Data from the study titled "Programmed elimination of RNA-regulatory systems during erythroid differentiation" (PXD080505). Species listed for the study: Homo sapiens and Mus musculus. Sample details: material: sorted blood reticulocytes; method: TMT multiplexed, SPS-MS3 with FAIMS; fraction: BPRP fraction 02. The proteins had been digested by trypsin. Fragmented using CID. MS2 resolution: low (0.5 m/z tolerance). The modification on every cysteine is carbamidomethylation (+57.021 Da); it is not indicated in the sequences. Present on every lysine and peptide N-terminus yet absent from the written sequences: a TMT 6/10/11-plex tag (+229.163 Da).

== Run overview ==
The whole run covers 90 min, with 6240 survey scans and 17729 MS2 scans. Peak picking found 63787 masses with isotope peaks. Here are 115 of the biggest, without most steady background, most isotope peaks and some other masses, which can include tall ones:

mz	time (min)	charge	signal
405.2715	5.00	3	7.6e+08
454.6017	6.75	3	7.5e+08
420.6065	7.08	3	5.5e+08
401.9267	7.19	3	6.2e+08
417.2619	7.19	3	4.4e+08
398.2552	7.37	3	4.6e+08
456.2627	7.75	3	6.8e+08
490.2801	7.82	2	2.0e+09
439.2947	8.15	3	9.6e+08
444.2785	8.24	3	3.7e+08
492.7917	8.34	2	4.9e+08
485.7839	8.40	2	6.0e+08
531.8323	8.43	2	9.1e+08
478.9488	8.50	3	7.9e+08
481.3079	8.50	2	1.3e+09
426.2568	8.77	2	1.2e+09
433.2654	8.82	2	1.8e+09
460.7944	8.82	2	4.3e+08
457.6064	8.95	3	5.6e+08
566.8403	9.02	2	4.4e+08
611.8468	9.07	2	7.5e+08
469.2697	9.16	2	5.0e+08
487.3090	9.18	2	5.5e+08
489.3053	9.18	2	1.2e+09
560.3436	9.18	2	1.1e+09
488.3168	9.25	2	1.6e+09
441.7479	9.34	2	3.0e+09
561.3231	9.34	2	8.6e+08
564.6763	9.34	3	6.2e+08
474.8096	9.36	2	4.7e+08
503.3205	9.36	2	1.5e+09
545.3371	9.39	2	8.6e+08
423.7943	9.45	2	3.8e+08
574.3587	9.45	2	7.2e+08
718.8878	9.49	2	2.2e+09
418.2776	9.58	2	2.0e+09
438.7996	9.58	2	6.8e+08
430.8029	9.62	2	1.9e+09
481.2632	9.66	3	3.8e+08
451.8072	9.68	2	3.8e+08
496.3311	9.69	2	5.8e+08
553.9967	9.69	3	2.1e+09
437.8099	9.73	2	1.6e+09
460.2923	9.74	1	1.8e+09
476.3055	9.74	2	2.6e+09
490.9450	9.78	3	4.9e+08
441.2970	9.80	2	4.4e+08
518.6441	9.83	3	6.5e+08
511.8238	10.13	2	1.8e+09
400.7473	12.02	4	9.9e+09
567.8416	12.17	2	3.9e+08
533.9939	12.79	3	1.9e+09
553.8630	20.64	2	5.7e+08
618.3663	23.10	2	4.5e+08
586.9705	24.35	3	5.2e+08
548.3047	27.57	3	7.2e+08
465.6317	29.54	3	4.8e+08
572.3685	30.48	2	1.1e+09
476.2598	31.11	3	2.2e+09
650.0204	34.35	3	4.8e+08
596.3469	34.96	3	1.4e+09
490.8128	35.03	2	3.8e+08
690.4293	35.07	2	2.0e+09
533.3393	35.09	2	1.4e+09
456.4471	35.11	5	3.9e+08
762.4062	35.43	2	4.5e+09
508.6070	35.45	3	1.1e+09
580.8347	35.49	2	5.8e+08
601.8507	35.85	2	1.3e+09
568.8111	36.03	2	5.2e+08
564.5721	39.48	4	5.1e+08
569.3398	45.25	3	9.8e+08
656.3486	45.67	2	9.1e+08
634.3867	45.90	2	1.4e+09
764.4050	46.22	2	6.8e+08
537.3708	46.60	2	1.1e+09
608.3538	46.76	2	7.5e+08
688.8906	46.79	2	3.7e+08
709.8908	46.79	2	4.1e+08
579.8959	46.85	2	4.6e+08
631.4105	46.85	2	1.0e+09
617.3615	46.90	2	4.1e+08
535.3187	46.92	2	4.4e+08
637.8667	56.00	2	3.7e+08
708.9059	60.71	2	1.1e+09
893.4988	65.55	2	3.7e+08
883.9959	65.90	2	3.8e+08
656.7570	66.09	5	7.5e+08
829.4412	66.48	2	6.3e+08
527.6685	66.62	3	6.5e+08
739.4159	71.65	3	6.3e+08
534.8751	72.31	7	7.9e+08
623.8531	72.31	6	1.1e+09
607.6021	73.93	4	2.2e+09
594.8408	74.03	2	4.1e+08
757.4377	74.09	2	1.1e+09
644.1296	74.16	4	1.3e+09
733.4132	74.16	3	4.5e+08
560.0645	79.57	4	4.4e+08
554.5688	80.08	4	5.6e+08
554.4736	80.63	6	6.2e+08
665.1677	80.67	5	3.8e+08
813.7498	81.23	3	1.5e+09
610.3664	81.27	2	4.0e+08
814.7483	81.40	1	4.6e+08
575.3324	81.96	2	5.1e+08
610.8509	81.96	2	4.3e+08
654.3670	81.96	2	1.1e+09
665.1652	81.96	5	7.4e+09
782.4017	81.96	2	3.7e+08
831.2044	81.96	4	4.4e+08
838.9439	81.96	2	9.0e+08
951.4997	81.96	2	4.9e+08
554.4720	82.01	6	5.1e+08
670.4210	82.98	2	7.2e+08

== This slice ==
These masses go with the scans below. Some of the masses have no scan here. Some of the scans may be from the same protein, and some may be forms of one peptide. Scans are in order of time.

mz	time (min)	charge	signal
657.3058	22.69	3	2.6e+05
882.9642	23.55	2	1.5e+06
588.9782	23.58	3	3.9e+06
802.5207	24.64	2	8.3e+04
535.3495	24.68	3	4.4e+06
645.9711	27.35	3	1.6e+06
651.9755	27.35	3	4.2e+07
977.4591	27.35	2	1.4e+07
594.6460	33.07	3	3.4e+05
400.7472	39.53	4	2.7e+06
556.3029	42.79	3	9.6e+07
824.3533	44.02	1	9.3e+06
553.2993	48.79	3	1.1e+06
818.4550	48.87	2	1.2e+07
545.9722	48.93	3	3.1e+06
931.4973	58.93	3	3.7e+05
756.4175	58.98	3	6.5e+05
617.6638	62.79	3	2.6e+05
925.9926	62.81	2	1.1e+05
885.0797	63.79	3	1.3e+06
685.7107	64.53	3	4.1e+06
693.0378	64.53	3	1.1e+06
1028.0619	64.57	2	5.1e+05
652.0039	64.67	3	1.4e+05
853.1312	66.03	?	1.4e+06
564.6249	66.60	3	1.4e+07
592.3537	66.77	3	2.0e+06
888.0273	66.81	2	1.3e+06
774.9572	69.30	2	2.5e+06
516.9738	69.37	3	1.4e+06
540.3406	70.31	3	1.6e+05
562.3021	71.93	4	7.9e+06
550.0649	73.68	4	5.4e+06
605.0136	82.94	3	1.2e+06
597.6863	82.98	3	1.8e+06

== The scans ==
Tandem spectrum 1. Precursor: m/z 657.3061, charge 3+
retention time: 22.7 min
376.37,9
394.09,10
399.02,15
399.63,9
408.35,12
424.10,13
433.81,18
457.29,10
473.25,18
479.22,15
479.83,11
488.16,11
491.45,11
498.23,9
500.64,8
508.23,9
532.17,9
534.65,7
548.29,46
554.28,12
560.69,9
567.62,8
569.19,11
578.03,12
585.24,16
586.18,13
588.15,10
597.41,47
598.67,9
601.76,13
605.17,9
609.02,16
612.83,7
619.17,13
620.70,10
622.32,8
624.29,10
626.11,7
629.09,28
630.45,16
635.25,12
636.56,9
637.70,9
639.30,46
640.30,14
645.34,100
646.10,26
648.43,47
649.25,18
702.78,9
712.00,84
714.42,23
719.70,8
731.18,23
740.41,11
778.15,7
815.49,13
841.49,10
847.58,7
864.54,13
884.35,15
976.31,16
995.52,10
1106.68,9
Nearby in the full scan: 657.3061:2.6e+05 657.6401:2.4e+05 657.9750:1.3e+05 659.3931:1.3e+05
Plausible peptides:
* NIQETCMSQTGW[Oxidation]NR, probability 95%
Explained peaks: 548.29: y4; 995.52: y8; 498.23: y8++; 629.09: y10++; 457.29: b2; 714.42: b4; 815.49: b5; 597.41: b8++; 712.00: b10++; 740.41: b11++; 841.49: b12++; 473.25: y3-H2O

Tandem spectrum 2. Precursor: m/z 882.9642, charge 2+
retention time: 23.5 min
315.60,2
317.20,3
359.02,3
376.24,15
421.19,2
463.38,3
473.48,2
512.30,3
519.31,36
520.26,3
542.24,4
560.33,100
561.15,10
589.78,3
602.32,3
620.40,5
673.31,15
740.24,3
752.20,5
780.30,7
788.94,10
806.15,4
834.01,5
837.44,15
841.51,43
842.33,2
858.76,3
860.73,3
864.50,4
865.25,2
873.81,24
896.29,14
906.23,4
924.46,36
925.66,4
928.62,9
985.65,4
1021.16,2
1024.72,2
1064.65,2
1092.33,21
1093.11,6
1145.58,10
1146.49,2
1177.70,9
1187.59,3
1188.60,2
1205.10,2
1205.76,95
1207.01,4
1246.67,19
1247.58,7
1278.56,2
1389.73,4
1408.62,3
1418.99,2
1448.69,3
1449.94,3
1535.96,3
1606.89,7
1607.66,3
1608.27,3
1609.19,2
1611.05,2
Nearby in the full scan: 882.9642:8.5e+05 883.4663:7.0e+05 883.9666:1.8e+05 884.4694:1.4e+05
Plausible peptides:
* SSDTCGSPALPSK, probability 99%
Explained peaks: 463.38: y2; 560.33: y3; 673.31: y4; 841.51: y6; 421.19: y6++; 928.62: y7; 985.65: y8; 1145.58: y9; 1246.67: y10; 1448.69: y12; 317.20: b1; 519.31: b3; 620.40: b4; 780.30: b5; 837.44: b6; 924.46: b7; 1092.33: b9; 1205.76: b10; 1389.73: b12; 602.32: b4-H2O; 1187.59: b10-H2O; 376.24: y1 or a2; 873.81: p-H2O++; 520.26: b3 isotope; 561.15: y3 isotope; 842.33: y6 isotope; 925.66: b7 isotope; 1146.49: y9 isotope; 1188.60: b10-H2O isotope; 1247.58: y10 isotope

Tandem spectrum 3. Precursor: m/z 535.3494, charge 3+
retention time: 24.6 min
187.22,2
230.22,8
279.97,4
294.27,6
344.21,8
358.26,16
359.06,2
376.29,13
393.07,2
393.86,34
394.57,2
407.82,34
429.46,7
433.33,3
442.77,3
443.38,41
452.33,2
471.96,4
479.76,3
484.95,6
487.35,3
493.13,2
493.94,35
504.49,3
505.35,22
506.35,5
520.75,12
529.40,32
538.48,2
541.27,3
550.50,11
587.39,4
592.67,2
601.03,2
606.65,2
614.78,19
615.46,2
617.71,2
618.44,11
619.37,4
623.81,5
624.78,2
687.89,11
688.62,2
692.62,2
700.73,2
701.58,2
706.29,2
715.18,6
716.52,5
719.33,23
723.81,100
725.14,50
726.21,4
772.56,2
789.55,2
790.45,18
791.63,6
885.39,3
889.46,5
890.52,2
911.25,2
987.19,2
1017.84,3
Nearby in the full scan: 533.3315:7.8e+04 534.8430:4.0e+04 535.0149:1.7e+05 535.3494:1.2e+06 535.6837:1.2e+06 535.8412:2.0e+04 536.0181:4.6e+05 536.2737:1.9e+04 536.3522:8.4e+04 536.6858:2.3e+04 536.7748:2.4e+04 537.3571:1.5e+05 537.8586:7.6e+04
Plausible peptides:
* KQVATIEK, probability 99%
Explained peaks: 376.29: y1; 505.35: y2; 618.44: y3; 719.33: y4; 790.45: y5; 889.46: y6; 587.39: b1; 294.27: b1++; 407.82: b3++; 885.39: b4; 443.38: b4++; 493.94: b5++; 550.50: b6++; 614.78: b7++; 487.35: y2-H2O; 358.26: y1-H2O or b2++; 529.40: p-H2O+++; 506.35: y2 isotope; 619.37: y3 isotope; 791.63: y5 isotope; 890.52: y6 isotope

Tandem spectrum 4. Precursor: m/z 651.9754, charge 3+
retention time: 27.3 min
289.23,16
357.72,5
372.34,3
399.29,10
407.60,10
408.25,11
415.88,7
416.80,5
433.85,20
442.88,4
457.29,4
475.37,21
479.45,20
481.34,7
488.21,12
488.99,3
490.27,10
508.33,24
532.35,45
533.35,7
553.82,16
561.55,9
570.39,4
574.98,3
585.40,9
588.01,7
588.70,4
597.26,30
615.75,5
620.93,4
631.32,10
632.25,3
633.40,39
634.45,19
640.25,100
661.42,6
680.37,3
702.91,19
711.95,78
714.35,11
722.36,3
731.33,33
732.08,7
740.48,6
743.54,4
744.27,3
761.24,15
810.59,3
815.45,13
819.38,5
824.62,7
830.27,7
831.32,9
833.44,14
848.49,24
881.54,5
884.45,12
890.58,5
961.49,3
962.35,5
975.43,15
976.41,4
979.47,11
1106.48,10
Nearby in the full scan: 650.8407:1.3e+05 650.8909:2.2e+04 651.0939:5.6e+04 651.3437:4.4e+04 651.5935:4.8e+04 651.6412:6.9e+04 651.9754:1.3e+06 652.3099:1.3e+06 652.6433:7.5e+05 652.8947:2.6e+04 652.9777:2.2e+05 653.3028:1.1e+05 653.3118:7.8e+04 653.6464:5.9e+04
Relative to scan 1, the neutral mass is about 15.99 Da lighter. Recurring here: that scan's b4, b5, b8++ and b10++. Moved by the same mass, divided by the ion's charge: that scan's b12++ to 833.44, y4 to 532.35, y8 to 979.47, y8++ to 490.27, y10++ to 620.93.
Plausible peptides:
* NIQETCMSQTGWNR, probability 99%
Explained peaks: 289.23: y2; 475.37: y3; 532.35: y4; 633.40: y5; 848.49: y7; 979.47: y8; 490.27: y8++; 570.39: y9++; 620.93: y10++; 585.40: b3; 714.35: b4; 815.45: b5; 408.25: b5++; 975.43: b6; 1106.48: b7; 553.82: b7++; 597.26: b8++; 661.42: b9++; 711.95: b10++; 833.44: b12++; 890.58: b13++; 961.49: y8-H2O; 702.91: b10-H2O++; 731.33: b11-H2O++; 881.54: b13-H2O++; 533.35: y4 isotope; 634.45: y5 isotope; 976.41: b6 isotope

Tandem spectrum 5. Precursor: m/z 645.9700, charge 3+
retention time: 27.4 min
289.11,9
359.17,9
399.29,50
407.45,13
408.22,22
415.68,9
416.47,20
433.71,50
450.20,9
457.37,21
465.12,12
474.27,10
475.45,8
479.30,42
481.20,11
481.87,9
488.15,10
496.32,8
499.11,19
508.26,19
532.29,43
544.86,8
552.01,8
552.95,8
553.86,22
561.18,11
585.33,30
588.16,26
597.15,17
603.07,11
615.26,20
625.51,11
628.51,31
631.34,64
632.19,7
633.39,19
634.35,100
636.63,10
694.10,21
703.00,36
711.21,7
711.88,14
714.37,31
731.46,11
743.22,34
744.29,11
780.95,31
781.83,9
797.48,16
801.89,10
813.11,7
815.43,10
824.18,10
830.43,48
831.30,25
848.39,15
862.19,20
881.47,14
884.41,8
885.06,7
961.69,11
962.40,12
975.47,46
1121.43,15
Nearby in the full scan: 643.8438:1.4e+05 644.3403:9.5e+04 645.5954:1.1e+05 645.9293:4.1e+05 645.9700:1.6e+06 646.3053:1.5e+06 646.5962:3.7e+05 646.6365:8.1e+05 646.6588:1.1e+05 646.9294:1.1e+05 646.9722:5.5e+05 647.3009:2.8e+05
Relative to scan 4, this peptide measures about 18.02 Da lighter. Shared peaks include scan 4's b3, b4, b5, b6, b7++, y2, y4 and y5. Moved by the same mass, divided by the ion's charge: scan 4's b10++ to 703.00, b13++ to 881.47, y7 to 830.43, y8++ to 481.20, y9++ to 561.18.
Plausible peptides:
* NIQETCMS[Dehydrated]QTGWNR, probability 70%
* NIQETCMSQT[Dehydrated]GWNR, probability 15%
Explained peaks (best match): 289.11: y2; 532.29: y4; 633.39: y5; 830.43: y7; 415.68: y7++; 481.20: y8++; 1121.43: y9; 561.18: y9++; 457.37: b2; 585.33: b3; 714.37: b4; 815.43: b5; 975.47: b6; 553.86: b7++; 703.00: b10++; 881.47: b13++; 544.86: b7-H2O++; 731.46: b11++ or y12-H2O++; 831.30: y7 isotope

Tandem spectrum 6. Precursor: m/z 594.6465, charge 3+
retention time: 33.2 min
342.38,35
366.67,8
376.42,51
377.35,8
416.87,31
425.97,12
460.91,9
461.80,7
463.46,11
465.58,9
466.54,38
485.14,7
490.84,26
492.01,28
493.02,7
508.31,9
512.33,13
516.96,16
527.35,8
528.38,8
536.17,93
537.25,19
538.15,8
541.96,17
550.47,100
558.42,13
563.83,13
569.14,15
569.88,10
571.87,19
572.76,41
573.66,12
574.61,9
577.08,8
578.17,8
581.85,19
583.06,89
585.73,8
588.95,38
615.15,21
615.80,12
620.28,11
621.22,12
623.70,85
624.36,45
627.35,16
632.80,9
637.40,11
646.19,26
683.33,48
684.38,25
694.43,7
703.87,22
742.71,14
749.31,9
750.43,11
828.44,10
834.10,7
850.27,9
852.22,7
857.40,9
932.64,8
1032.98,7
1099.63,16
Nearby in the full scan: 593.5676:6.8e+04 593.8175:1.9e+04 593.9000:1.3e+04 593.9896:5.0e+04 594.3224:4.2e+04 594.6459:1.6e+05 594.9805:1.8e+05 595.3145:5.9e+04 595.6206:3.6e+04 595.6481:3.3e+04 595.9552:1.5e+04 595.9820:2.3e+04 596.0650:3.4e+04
Plausible peptides:
* AVQVDDNQFCK, probability 99%
Explained peaks: 376.42: y1; 536.17: y2; 683.33: y3; 342.38: y3++; 463.46: y5++; 627.35: b4; 857.40: b6; 1099.63: b8; 550.47: b8++; 623.70: b9++; 703.87: b10++; 588.95: p-H2O+++; 377.35: y1 isotope; 537.25: y2 isotope; 684.38: y3 isotope

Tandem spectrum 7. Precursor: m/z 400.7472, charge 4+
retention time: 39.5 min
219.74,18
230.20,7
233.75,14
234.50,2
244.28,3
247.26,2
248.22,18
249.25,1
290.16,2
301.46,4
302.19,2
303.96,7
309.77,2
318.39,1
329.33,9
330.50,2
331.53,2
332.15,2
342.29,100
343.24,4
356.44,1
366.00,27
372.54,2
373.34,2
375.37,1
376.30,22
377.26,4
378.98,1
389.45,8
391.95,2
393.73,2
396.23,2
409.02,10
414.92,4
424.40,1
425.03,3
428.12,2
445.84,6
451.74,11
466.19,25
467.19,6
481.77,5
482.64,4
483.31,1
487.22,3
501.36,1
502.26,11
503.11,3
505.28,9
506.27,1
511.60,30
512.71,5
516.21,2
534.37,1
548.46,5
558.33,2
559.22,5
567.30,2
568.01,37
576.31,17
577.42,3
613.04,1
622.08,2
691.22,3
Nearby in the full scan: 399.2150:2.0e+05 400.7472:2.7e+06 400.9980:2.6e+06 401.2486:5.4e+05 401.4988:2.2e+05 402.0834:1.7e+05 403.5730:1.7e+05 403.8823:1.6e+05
Plausible peptides: no peptide assigned

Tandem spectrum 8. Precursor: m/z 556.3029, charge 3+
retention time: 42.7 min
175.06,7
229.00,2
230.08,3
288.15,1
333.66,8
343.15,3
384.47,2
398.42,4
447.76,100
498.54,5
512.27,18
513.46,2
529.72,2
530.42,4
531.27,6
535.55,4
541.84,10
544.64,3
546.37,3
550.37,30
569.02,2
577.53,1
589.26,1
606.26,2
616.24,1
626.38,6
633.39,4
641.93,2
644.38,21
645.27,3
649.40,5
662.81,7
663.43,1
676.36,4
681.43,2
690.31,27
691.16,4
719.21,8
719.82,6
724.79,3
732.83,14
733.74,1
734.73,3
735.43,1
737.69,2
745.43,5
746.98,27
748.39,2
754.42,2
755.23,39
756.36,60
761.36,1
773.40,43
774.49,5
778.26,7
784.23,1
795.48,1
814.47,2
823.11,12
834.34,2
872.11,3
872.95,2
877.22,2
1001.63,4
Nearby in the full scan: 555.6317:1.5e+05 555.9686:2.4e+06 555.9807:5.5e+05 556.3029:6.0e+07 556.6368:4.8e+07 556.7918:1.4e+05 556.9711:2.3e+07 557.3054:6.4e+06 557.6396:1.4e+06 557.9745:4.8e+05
Plausible peptides: no reliable match

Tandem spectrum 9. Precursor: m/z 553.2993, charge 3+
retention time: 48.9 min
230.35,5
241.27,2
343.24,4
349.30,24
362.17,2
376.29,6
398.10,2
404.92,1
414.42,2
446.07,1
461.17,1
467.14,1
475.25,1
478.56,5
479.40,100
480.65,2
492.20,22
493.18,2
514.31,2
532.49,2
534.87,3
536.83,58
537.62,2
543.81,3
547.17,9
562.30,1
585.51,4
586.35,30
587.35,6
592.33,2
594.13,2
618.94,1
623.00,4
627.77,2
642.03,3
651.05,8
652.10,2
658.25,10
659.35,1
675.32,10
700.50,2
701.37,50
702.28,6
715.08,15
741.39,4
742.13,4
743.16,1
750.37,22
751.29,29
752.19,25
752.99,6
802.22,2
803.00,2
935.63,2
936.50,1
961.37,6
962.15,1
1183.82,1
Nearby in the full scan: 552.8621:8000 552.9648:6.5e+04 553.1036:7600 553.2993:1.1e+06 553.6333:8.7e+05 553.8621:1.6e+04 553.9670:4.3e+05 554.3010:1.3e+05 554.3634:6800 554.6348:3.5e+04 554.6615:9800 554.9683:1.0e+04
Plausible peptides:
* LAGDDMEISVK plus a sodium ion in place of a proton (+21.982 Da), site not determined, probability 90%
Explained peaks: 376.29: y1; 675.32: y4; 479.40: y6++; 536.83: y7++; 623.00: y9++; 658.25: y10++; 343.24: b1; 586.35: b4; 701.37: b5; 492.20: b7++; 592.33: b9++; 642.03: b10++; 585.51: y8-H2O++; 587.35: b4 isotope; 702.28: b5 isotope

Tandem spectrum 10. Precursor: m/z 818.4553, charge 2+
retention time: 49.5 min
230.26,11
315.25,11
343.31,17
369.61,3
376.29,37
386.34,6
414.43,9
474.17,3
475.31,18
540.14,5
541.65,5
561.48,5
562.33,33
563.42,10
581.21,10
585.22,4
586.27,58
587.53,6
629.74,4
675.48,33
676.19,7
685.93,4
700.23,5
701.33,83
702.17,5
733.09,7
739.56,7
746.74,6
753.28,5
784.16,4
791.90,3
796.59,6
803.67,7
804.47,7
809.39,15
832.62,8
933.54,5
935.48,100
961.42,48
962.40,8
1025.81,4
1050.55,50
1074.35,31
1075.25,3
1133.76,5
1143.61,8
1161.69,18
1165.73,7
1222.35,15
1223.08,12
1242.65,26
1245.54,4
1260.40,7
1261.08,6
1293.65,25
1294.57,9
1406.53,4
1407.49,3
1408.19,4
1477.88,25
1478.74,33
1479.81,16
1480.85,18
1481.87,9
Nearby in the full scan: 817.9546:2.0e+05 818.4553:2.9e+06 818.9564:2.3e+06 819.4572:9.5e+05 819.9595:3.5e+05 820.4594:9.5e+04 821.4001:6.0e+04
Compared with scan 9, this peptide measures about 21.98 Da lighter. Shared peaks include that scan's b1, b4, b5, y1 and y4.
Plausible peptides:
* LAGDDMEISVK, probability 99%
Explained peaks: 376.29: y1; 475.31: y2; 562.33: y3; 675.48: y4; 935.48: y6; 1050.55: y7; 1293.65: y10; 343.31: b1; 414.43: b2; 586.27: b4; 701.33: b5; 961.42: b7; 1074.35: b8; 1161.69: b9; 1143.61: b9-H2O; 1242.65: b10-H2O; 315.25: a1; 386.34: a2; 809.39: p-H2O++; 563.42: y3 isotope; 702.17: b5 isotope; 962.40: b7 isotope; 1075.25: b8 isotope; 1294.57: y10 isotope

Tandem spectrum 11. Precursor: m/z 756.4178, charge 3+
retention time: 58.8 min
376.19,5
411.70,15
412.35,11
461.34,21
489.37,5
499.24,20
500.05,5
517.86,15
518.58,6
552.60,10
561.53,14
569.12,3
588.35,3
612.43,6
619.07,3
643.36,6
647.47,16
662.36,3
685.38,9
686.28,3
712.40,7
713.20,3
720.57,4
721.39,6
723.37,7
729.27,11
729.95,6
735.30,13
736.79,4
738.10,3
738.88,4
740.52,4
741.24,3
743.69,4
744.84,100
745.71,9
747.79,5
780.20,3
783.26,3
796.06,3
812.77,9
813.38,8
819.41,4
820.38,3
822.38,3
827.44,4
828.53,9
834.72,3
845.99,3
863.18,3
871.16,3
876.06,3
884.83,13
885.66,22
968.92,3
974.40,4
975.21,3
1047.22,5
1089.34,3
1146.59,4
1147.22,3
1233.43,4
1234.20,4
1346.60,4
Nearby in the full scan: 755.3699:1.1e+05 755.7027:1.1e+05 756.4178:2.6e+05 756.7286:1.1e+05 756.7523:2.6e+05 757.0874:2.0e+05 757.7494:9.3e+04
Plausible peptides:
* IQTLHVLSGDM[Oxidation]SQLPAGVR, probability 99%
Explained peaks: 499.24: y5; 612.43: y6; 740.52: y7; 827.44: y8; 974.40: y9; 1146.59: y11; 1233.43: y12; 1346.60: y13; 685.38: b4; 822.38: b5; 411.70: b5++; 461.34: b6++; 517.86: b7++; 561.53: b8++; 647.47: b10++; 828.53: b13++; 884.83: b14++; 1047.22: b18++; 500.05: y5 isotope; 686.28: b4 isotope

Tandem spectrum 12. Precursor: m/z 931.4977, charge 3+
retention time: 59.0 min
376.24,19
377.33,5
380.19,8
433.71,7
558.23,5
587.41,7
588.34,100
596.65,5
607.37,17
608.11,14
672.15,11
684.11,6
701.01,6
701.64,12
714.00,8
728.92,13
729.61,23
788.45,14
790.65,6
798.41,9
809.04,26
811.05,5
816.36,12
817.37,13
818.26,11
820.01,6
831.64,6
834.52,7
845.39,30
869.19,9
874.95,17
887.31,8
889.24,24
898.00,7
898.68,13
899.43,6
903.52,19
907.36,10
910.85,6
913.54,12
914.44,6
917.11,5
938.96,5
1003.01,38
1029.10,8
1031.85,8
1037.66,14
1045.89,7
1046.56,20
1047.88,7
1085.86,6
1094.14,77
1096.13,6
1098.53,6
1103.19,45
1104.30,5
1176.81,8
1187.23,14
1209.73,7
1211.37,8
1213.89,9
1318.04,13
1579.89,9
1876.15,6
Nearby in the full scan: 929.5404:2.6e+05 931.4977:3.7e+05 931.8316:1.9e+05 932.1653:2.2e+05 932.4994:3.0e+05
Plausible peptides:
* KGDILLDENCCVESLPDK, probability 99%
Explained peaks: 376.24: y1; 588.34: y3; 701.64: y4; 788.45: y5; 1176.81: y8; 1579.89: y11; 790.65: y11++; 587.41: b1; 380.19: b3++; 1098.53: b6; 1213.89: b7; 607.37: b7++; 672.15: b8++; 728.92: b9++; 809.04: b10++; 889.24: b11++; 1876.15: b12; 1003.01: b13++; 1046.56: b14++; 1103.19: b15++; 899.43: y6-H2O; 1037.66: b14-H2O++; 1094.14: b15-H2O++; 377.33: y1 isotope

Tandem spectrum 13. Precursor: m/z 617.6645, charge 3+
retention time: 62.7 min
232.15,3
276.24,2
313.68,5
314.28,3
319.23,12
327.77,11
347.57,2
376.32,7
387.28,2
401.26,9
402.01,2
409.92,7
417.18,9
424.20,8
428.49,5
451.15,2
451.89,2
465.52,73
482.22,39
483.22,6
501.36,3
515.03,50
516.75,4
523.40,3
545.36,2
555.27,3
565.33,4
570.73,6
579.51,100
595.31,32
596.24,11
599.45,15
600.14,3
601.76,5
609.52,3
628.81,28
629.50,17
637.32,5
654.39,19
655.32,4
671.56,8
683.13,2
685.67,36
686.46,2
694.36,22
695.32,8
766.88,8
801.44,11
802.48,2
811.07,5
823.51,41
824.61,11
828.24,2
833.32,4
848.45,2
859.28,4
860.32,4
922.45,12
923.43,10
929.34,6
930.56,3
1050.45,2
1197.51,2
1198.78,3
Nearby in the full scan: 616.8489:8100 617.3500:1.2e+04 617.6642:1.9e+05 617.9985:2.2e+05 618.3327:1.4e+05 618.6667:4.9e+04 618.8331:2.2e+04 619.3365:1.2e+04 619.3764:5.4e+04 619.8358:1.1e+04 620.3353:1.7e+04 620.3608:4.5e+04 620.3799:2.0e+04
Plausible peptides:
* GHMVFQVEVLYSGR, probability 99%
Explained peaks: 232.15: y2; 319.23: y3; 482.22: y4; 595.31: y5; 694.36: y6; 823.51: y7; 922.45: y8; 1050.45: y9; 1197.51: y10; 599.45: y10++; 424.20: b2; 555.27: b3; 654.39: b4; 327.77: b4++; 801.44: b5; 401.26: b5++; 929.34: b6; 465.52: b6++; 515.03: b7++; 579.51: b8++; 628.81: b9++; 685.67: b10++; 766.88: b11++; 483.22: y4 isotope; 596.24: y5 isotope; 655.32: b4 isotope; 695.32: y6 isotope; 802.48: b5 isotope; 824.61: y7 isotope

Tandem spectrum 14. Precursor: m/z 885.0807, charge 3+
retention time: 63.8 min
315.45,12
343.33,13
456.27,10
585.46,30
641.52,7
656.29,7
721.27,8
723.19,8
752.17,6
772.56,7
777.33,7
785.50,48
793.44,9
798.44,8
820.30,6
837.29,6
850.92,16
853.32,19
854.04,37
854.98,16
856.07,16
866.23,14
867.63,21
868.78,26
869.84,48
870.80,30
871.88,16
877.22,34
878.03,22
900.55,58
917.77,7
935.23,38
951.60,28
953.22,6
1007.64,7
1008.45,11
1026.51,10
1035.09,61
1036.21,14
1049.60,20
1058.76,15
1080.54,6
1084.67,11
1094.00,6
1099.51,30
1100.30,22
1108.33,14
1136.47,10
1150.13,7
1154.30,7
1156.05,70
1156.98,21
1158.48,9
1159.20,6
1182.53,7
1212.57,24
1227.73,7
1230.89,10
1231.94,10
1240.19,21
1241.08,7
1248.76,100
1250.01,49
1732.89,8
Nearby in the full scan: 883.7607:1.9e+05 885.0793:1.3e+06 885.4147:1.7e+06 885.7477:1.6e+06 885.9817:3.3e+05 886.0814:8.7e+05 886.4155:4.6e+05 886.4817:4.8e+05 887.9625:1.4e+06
Plausible peptides: no peptide assigned

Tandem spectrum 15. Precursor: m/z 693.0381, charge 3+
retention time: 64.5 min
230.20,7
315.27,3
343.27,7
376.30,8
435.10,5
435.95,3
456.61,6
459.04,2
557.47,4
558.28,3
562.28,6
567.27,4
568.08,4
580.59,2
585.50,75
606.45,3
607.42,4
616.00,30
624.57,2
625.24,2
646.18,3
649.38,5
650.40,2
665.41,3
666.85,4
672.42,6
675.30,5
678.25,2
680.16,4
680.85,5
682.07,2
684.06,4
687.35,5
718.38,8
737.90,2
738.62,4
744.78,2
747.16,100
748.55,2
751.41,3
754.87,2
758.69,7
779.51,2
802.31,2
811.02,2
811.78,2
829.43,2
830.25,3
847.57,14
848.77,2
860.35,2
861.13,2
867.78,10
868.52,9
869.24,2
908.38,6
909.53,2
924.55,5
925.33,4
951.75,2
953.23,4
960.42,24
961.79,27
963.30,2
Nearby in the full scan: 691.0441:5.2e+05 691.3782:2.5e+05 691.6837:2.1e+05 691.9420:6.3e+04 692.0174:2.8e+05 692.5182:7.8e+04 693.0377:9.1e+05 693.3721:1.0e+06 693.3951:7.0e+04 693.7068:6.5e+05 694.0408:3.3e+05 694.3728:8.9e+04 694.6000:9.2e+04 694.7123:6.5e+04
Plausible peptides:
* ILEPPEGQDEGVWK, carrying a sodium ion in place of a proton (+21.982 Da) at an undetermined site, probability 90%
Explained peaks: 376.30: y1; 562.28: y2; 718.38: y4; 747.16: y11++; 867.78: y13++; 343.27: b1; 779.51: b5; 315.27: a1; 585.50: y8++ or b3

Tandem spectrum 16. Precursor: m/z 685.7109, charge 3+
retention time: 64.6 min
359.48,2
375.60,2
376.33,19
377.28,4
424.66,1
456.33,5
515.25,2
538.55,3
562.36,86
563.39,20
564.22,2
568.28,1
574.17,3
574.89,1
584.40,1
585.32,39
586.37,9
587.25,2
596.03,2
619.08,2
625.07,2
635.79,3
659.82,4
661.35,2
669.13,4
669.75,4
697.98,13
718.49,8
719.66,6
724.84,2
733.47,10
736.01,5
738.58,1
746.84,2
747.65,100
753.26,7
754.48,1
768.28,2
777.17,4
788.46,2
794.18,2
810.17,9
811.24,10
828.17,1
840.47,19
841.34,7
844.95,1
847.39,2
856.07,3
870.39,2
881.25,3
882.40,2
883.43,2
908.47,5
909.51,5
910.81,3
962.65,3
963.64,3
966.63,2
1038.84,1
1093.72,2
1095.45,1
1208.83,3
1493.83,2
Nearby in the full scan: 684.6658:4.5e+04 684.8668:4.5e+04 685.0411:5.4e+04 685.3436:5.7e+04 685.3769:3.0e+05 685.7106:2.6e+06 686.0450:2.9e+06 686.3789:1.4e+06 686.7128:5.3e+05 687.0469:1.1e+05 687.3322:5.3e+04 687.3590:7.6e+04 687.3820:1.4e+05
Against scan 15, the neutral mass is about 21.98 Da lighter. Recurring here: that scan's y1, y2 and y4. Moved by the same mass, divided by the ion's charge: scan 15's y11++ to 736.01.
Plausible peptides:
* ILEPPEGQDEGVWK, probability 99%
Explained peaks: 376.33: y1; 562.36: y2; 661.35: y3; 718.49: y4; 962.65: y6; 574.17: y8++; 736.01: y11++; 456.33: b2; 585.32: b3; 908.47: b6; 1208.83: b9; 697.98: b11++; 1493.83: b12; 747.65: b12++; 840.47: b13++; 377.28: y1 isotope; 563.39: y2 isotope; 586.37: b3 isotope

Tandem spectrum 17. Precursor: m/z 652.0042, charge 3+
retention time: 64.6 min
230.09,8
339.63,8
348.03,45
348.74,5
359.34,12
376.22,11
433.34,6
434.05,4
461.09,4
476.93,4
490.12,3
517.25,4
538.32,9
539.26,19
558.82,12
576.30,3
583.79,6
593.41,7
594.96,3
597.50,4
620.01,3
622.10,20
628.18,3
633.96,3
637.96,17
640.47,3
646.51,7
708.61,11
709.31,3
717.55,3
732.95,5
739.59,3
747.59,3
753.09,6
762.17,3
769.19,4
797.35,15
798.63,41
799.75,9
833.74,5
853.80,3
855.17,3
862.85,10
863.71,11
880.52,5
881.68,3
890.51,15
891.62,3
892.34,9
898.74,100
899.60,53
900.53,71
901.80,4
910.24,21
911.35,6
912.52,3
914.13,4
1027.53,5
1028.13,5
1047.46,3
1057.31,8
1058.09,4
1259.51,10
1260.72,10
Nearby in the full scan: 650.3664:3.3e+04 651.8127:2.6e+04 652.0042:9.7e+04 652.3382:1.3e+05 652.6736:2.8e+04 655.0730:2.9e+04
Plausible peptides:
* EMCFLFSDRYK, probability 99%
Explained peaks: 376.22: y1; 539.26: y2; 348.03: y3++; 732.95: y9++; 798.63: y10++; 490.12: b2; 797.35: b4; 910.24: b5; 1057.31: b6; 1259.51: b8; 708.61: b9++; 1027.53: y6-NH3; 892.34: b5-H2O; 359.34: b1 or y1-NH3; 911.35: b5 isotope

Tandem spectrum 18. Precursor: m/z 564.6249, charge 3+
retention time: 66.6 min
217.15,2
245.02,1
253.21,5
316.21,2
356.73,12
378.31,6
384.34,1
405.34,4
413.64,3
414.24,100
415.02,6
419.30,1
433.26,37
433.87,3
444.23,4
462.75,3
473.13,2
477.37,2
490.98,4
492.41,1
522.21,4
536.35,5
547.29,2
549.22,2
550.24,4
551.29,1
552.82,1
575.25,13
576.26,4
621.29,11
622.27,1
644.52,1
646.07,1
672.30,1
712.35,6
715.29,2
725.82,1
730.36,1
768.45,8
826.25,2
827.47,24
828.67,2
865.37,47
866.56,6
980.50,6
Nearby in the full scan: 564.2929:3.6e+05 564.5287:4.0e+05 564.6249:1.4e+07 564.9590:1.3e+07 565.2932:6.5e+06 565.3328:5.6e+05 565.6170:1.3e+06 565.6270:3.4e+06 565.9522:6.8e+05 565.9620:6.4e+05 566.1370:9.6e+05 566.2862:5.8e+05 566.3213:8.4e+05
Plausible peptides:
* TIMHDPFAMRPF, probability 99%
Explained peaks: 550.24: y4; 621.29: y5; 768.45: y6; 865.37: y7; 433.26: y7++; 980.50: y8; 490.98: y8++; 444.23: b2; 575.25: b3; 712.35: b4; 356.73: b4++; 827.47: b5; 414.24: b5++; 462.75: b6++; 536.35: b7++; 551.29: y4 isotope; 576.26: b3 isotope; 622.27: y5 isotope; 866.56: y7 isotope

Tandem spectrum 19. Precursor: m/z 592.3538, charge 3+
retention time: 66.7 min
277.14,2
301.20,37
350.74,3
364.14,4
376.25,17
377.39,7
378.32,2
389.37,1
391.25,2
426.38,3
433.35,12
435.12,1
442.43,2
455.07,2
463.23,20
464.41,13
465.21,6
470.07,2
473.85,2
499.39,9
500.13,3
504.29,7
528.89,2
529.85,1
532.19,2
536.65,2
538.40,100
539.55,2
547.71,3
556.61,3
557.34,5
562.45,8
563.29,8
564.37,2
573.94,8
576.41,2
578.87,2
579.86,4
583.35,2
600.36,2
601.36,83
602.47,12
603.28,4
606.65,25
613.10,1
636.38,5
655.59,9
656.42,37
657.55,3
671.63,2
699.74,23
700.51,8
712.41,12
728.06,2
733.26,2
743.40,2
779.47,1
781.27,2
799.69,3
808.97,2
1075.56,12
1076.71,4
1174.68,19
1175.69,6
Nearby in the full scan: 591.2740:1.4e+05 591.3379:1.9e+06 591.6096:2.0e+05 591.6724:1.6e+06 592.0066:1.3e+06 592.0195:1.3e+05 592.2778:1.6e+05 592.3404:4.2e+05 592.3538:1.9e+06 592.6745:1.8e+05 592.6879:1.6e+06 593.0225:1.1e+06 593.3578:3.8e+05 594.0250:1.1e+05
Plausible peptides:
* VLNGVSFEVPAGK, probability 99%
Explained peaks: 376.25: y1; 433.35: y2; 504.29: y3; 601.36: y4; 350.74: y5++; 532.19: y8++; 712.41: b5; 1075.56: b8; 538.40: b8++; 1174.68: b9; 636.38: b10++; 583.35: y4-H2O; 391.25: b6-H2O++; 578.87: b9-H2O++; 301.20: a1; 602.47: y4 isotope; 1076.71: b8 isotope; 1175.69: b9 isotope

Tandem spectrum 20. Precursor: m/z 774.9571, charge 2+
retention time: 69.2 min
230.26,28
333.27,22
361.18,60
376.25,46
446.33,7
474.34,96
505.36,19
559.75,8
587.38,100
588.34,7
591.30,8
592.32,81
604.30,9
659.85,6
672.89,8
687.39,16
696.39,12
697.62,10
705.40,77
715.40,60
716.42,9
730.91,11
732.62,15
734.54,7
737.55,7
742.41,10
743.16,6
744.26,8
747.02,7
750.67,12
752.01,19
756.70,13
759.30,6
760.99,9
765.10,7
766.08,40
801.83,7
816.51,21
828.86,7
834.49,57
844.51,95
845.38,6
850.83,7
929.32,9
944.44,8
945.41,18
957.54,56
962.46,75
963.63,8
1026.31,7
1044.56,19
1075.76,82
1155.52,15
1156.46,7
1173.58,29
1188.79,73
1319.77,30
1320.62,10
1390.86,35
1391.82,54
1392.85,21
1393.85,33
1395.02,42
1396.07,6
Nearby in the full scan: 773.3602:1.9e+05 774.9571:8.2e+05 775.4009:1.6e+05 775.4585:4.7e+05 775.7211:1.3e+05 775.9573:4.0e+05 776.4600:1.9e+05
Plausible peptides:
* MLLQELSEK, probability 99%
Explained peaks: 376.25: y1; 505.36: y2; 592.32: y3; 705.40: y4; 834.49: y5; 962.46: y6; 1075.76: y7; 1188.79: y8; 361.18: b1; 474.34: b2; 587.38: b3; 715.40: b4; 844.51: b5; 957.54: b6; 1044.56: b7; 1173.58: b8; 944.44: y6-H2O; 945.41: y6-NH3; 1155.52: b8-H2O; 333.27: a1; 446.33: a2; 687.39: y4-H2O or a4; 816.51: y5-H2O or a5; 766.08: p-H2O++; 588.34: b3 isotope; 716.42: b4 isotope; 845.38: b5 isotope; 963.63: y6 isotope; 1156.46: b8-H2O isotope

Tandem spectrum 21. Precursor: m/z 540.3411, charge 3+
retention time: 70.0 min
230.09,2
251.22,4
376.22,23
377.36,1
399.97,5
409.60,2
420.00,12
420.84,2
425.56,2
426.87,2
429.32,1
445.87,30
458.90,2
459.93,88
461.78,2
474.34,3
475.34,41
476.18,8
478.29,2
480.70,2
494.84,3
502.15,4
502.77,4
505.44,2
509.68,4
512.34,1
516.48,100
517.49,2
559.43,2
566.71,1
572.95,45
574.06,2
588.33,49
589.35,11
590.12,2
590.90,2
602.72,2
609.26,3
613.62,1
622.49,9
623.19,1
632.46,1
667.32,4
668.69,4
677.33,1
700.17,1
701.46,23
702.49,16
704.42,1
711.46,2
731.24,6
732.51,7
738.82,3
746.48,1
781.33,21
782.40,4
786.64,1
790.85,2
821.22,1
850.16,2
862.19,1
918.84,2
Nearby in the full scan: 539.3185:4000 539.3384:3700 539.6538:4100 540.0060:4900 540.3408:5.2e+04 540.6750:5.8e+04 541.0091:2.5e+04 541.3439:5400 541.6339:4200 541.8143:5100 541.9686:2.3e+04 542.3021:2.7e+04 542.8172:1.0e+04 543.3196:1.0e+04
Plausible peptides:
* FYQIHLLVK, probability 99%
Explained peaks: 376.22: y1; 475.34: y2; 588.33: y3; 701.46: y4; 420.00: y5++; 781.33: b4; 459.93: b5++; 516.48: b6++; 572.95: b7++; 622.49: b8++; 377.36: y1 isotope; 476.18: y2 isotope; 589.35: y3 isotope; 782.40: b4 isotope

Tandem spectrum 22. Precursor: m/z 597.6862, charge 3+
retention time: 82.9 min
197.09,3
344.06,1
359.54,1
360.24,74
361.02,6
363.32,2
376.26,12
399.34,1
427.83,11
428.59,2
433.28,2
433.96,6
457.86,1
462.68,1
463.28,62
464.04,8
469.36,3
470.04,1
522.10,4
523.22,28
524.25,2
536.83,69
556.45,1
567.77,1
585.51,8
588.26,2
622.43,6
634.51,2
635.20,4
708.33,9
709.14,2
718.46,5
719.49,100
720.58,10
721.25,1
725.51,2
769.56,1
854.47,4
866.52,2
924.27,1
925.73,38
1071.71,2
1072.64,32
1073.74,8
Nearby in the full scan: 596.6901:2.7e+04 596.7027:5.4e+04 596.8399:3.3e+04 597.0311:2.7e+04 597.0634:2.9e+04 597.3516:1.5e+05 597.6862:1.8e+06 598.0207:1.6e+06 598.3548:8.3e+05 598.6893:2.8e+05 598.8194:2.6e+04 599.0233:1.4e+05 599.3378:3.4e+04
Plausible peptides:
* LGDPLEAFPVFK, probability 99%
Explained peaks: 376.26: y1; 523.22: y2; 622.43: y3; 719.49: y4; 360.24: y4++; 433.96: y5++; 469.36: y6++; 725.51: b5; 363.32: b5++; 854.47: b6; 427.83: b6++; 925.73: b7; 463.28: b7++; 1072.64: b8; 536.83: b8++; 585.51: b9++; 708.33: b11++; 524.25: y2 isotope; 720.58: y4 isotope; 1073.74: b8 isotope

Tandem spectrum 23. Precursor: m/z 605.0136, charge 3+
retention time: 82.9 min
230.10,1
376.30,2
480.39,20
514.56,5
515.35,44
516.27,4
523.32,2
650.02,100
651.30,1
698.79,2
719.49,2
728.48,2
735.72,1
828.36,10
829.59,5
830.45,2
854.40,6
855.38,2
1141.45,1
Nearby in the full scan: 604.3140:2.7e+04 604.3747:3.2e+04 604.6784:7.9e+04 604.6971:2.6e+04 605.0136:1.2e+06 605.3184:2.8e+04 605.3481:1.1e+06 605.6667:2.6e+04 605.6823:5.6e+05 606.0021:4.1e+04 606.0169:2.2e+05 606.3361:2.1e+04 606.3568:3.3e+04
Plausible peptides: not identified

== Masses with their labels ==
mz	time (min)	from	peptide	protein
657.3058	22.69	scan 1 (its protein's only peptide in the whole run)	NIQETCMSQTGW[Oxidation]NR	G6pdx (rests on one peptide)
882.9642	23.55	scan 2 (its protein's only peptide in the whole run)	SSDTCGSPALPSK	Apbb1ip (rests on one peptide)
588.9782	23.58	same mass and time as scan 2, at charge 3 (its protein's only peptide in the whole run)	SSDTCGSPALPSK	Apbb1ip (rests on one peptide)
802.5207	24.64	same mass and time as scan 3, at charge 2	KQVATIEK	Taok3
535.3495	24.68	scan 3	KQVATIEK	Taok3
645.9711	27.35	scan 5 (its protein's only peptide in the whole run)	NIQETCMS[Dehydrated]QTGWNR (site uncertain)	G6pdx (rests on one peptide)
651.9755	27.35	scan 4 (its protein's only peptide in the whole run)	NIQETCMSQTGWNR	G6pdx (rests on one peptide)
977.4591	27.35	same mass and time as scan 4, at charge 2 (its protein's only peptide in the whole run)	NIQETCMSQTGWNR	G6pdx (rests on one peptide)
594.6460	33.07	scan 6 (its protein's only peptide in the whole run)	AVQVDDNQFCK	Sike1 (rests on one peptide)
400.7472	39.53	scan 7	no label	-
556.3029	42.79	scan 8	no label	-
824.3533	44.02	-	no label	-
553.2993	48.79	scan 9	LAGDDMEISVK, carrying a sodium ion in place of a proton (+21.982 Da) at an undetermined site	Capn1
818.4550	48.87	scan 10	LAGDDMEISVK	Capn1
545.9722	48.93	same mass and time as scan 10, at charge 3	LAGDDMEISVK	Capn1
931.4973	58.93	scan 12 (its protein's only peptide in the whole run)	KGDILLDENCCVESLPDK	Swap70 (rests on one peptide)
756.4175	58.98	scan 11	IQTLHVLSGDM[Oxidation]SQLPAGVR	Pck2
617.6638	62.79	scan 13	GHMVFQVEVLYSGR	Snx22
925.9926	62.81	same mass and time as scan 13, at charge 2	GHMVFQVEVLYSGR	Snx22
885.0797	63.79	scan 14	no label	-
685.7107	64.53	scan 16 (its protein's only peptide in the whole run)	ILEPPEGQDEGVWK	Mob4 (rests on one peptide)
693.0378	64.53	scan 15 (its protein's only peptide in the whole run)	ILEPPEGQDEGVWK, carrying a sodium ion in place of a proton (+21.982 Da) at an undetermined site	Mob4 (rests on one peptide)
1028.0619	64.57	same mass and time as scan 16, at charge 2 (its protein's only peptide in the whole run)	ILEPPEGQDEGVWK	Mob4 (rests on one peptide)
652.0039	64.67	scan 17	EMCFLFSDRYK	Adsl
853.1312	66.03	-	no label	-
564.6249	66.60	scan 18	TIMHDPFAMRPF	Pck2
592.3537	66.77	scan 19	VLNGVSFEVPAGK	Abcb7
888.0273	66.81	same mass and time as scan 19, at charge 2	VLNGVSFEVPAGK	Abcb7
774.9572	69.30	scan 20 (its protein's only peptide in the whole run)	MLLQELSEK	Optn (rests on one peptide)
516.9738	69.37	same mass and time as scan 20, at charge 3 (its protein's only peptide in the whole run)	MLLQELSEK	Optn (rests on one peptide)
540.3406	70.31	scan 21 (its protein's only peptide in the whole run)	FYQIHLLVK	Kctd14 (rests on one peptide)
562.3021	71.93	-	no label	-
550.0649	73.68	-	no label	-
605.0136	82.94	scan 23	no label	-
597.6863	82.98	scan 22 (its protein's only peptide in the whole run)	LGDPLEAFPVFK	Naa40 (rests on one peptide)

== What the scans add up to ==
- Scans 11 and 18: 2 peptides of Phosphoenolpyruvate carboxykinase [GTP], mitochondrial (Pck2, Q8BH04). These scans cover residues 27-45 and 492-503 of its 640 residues.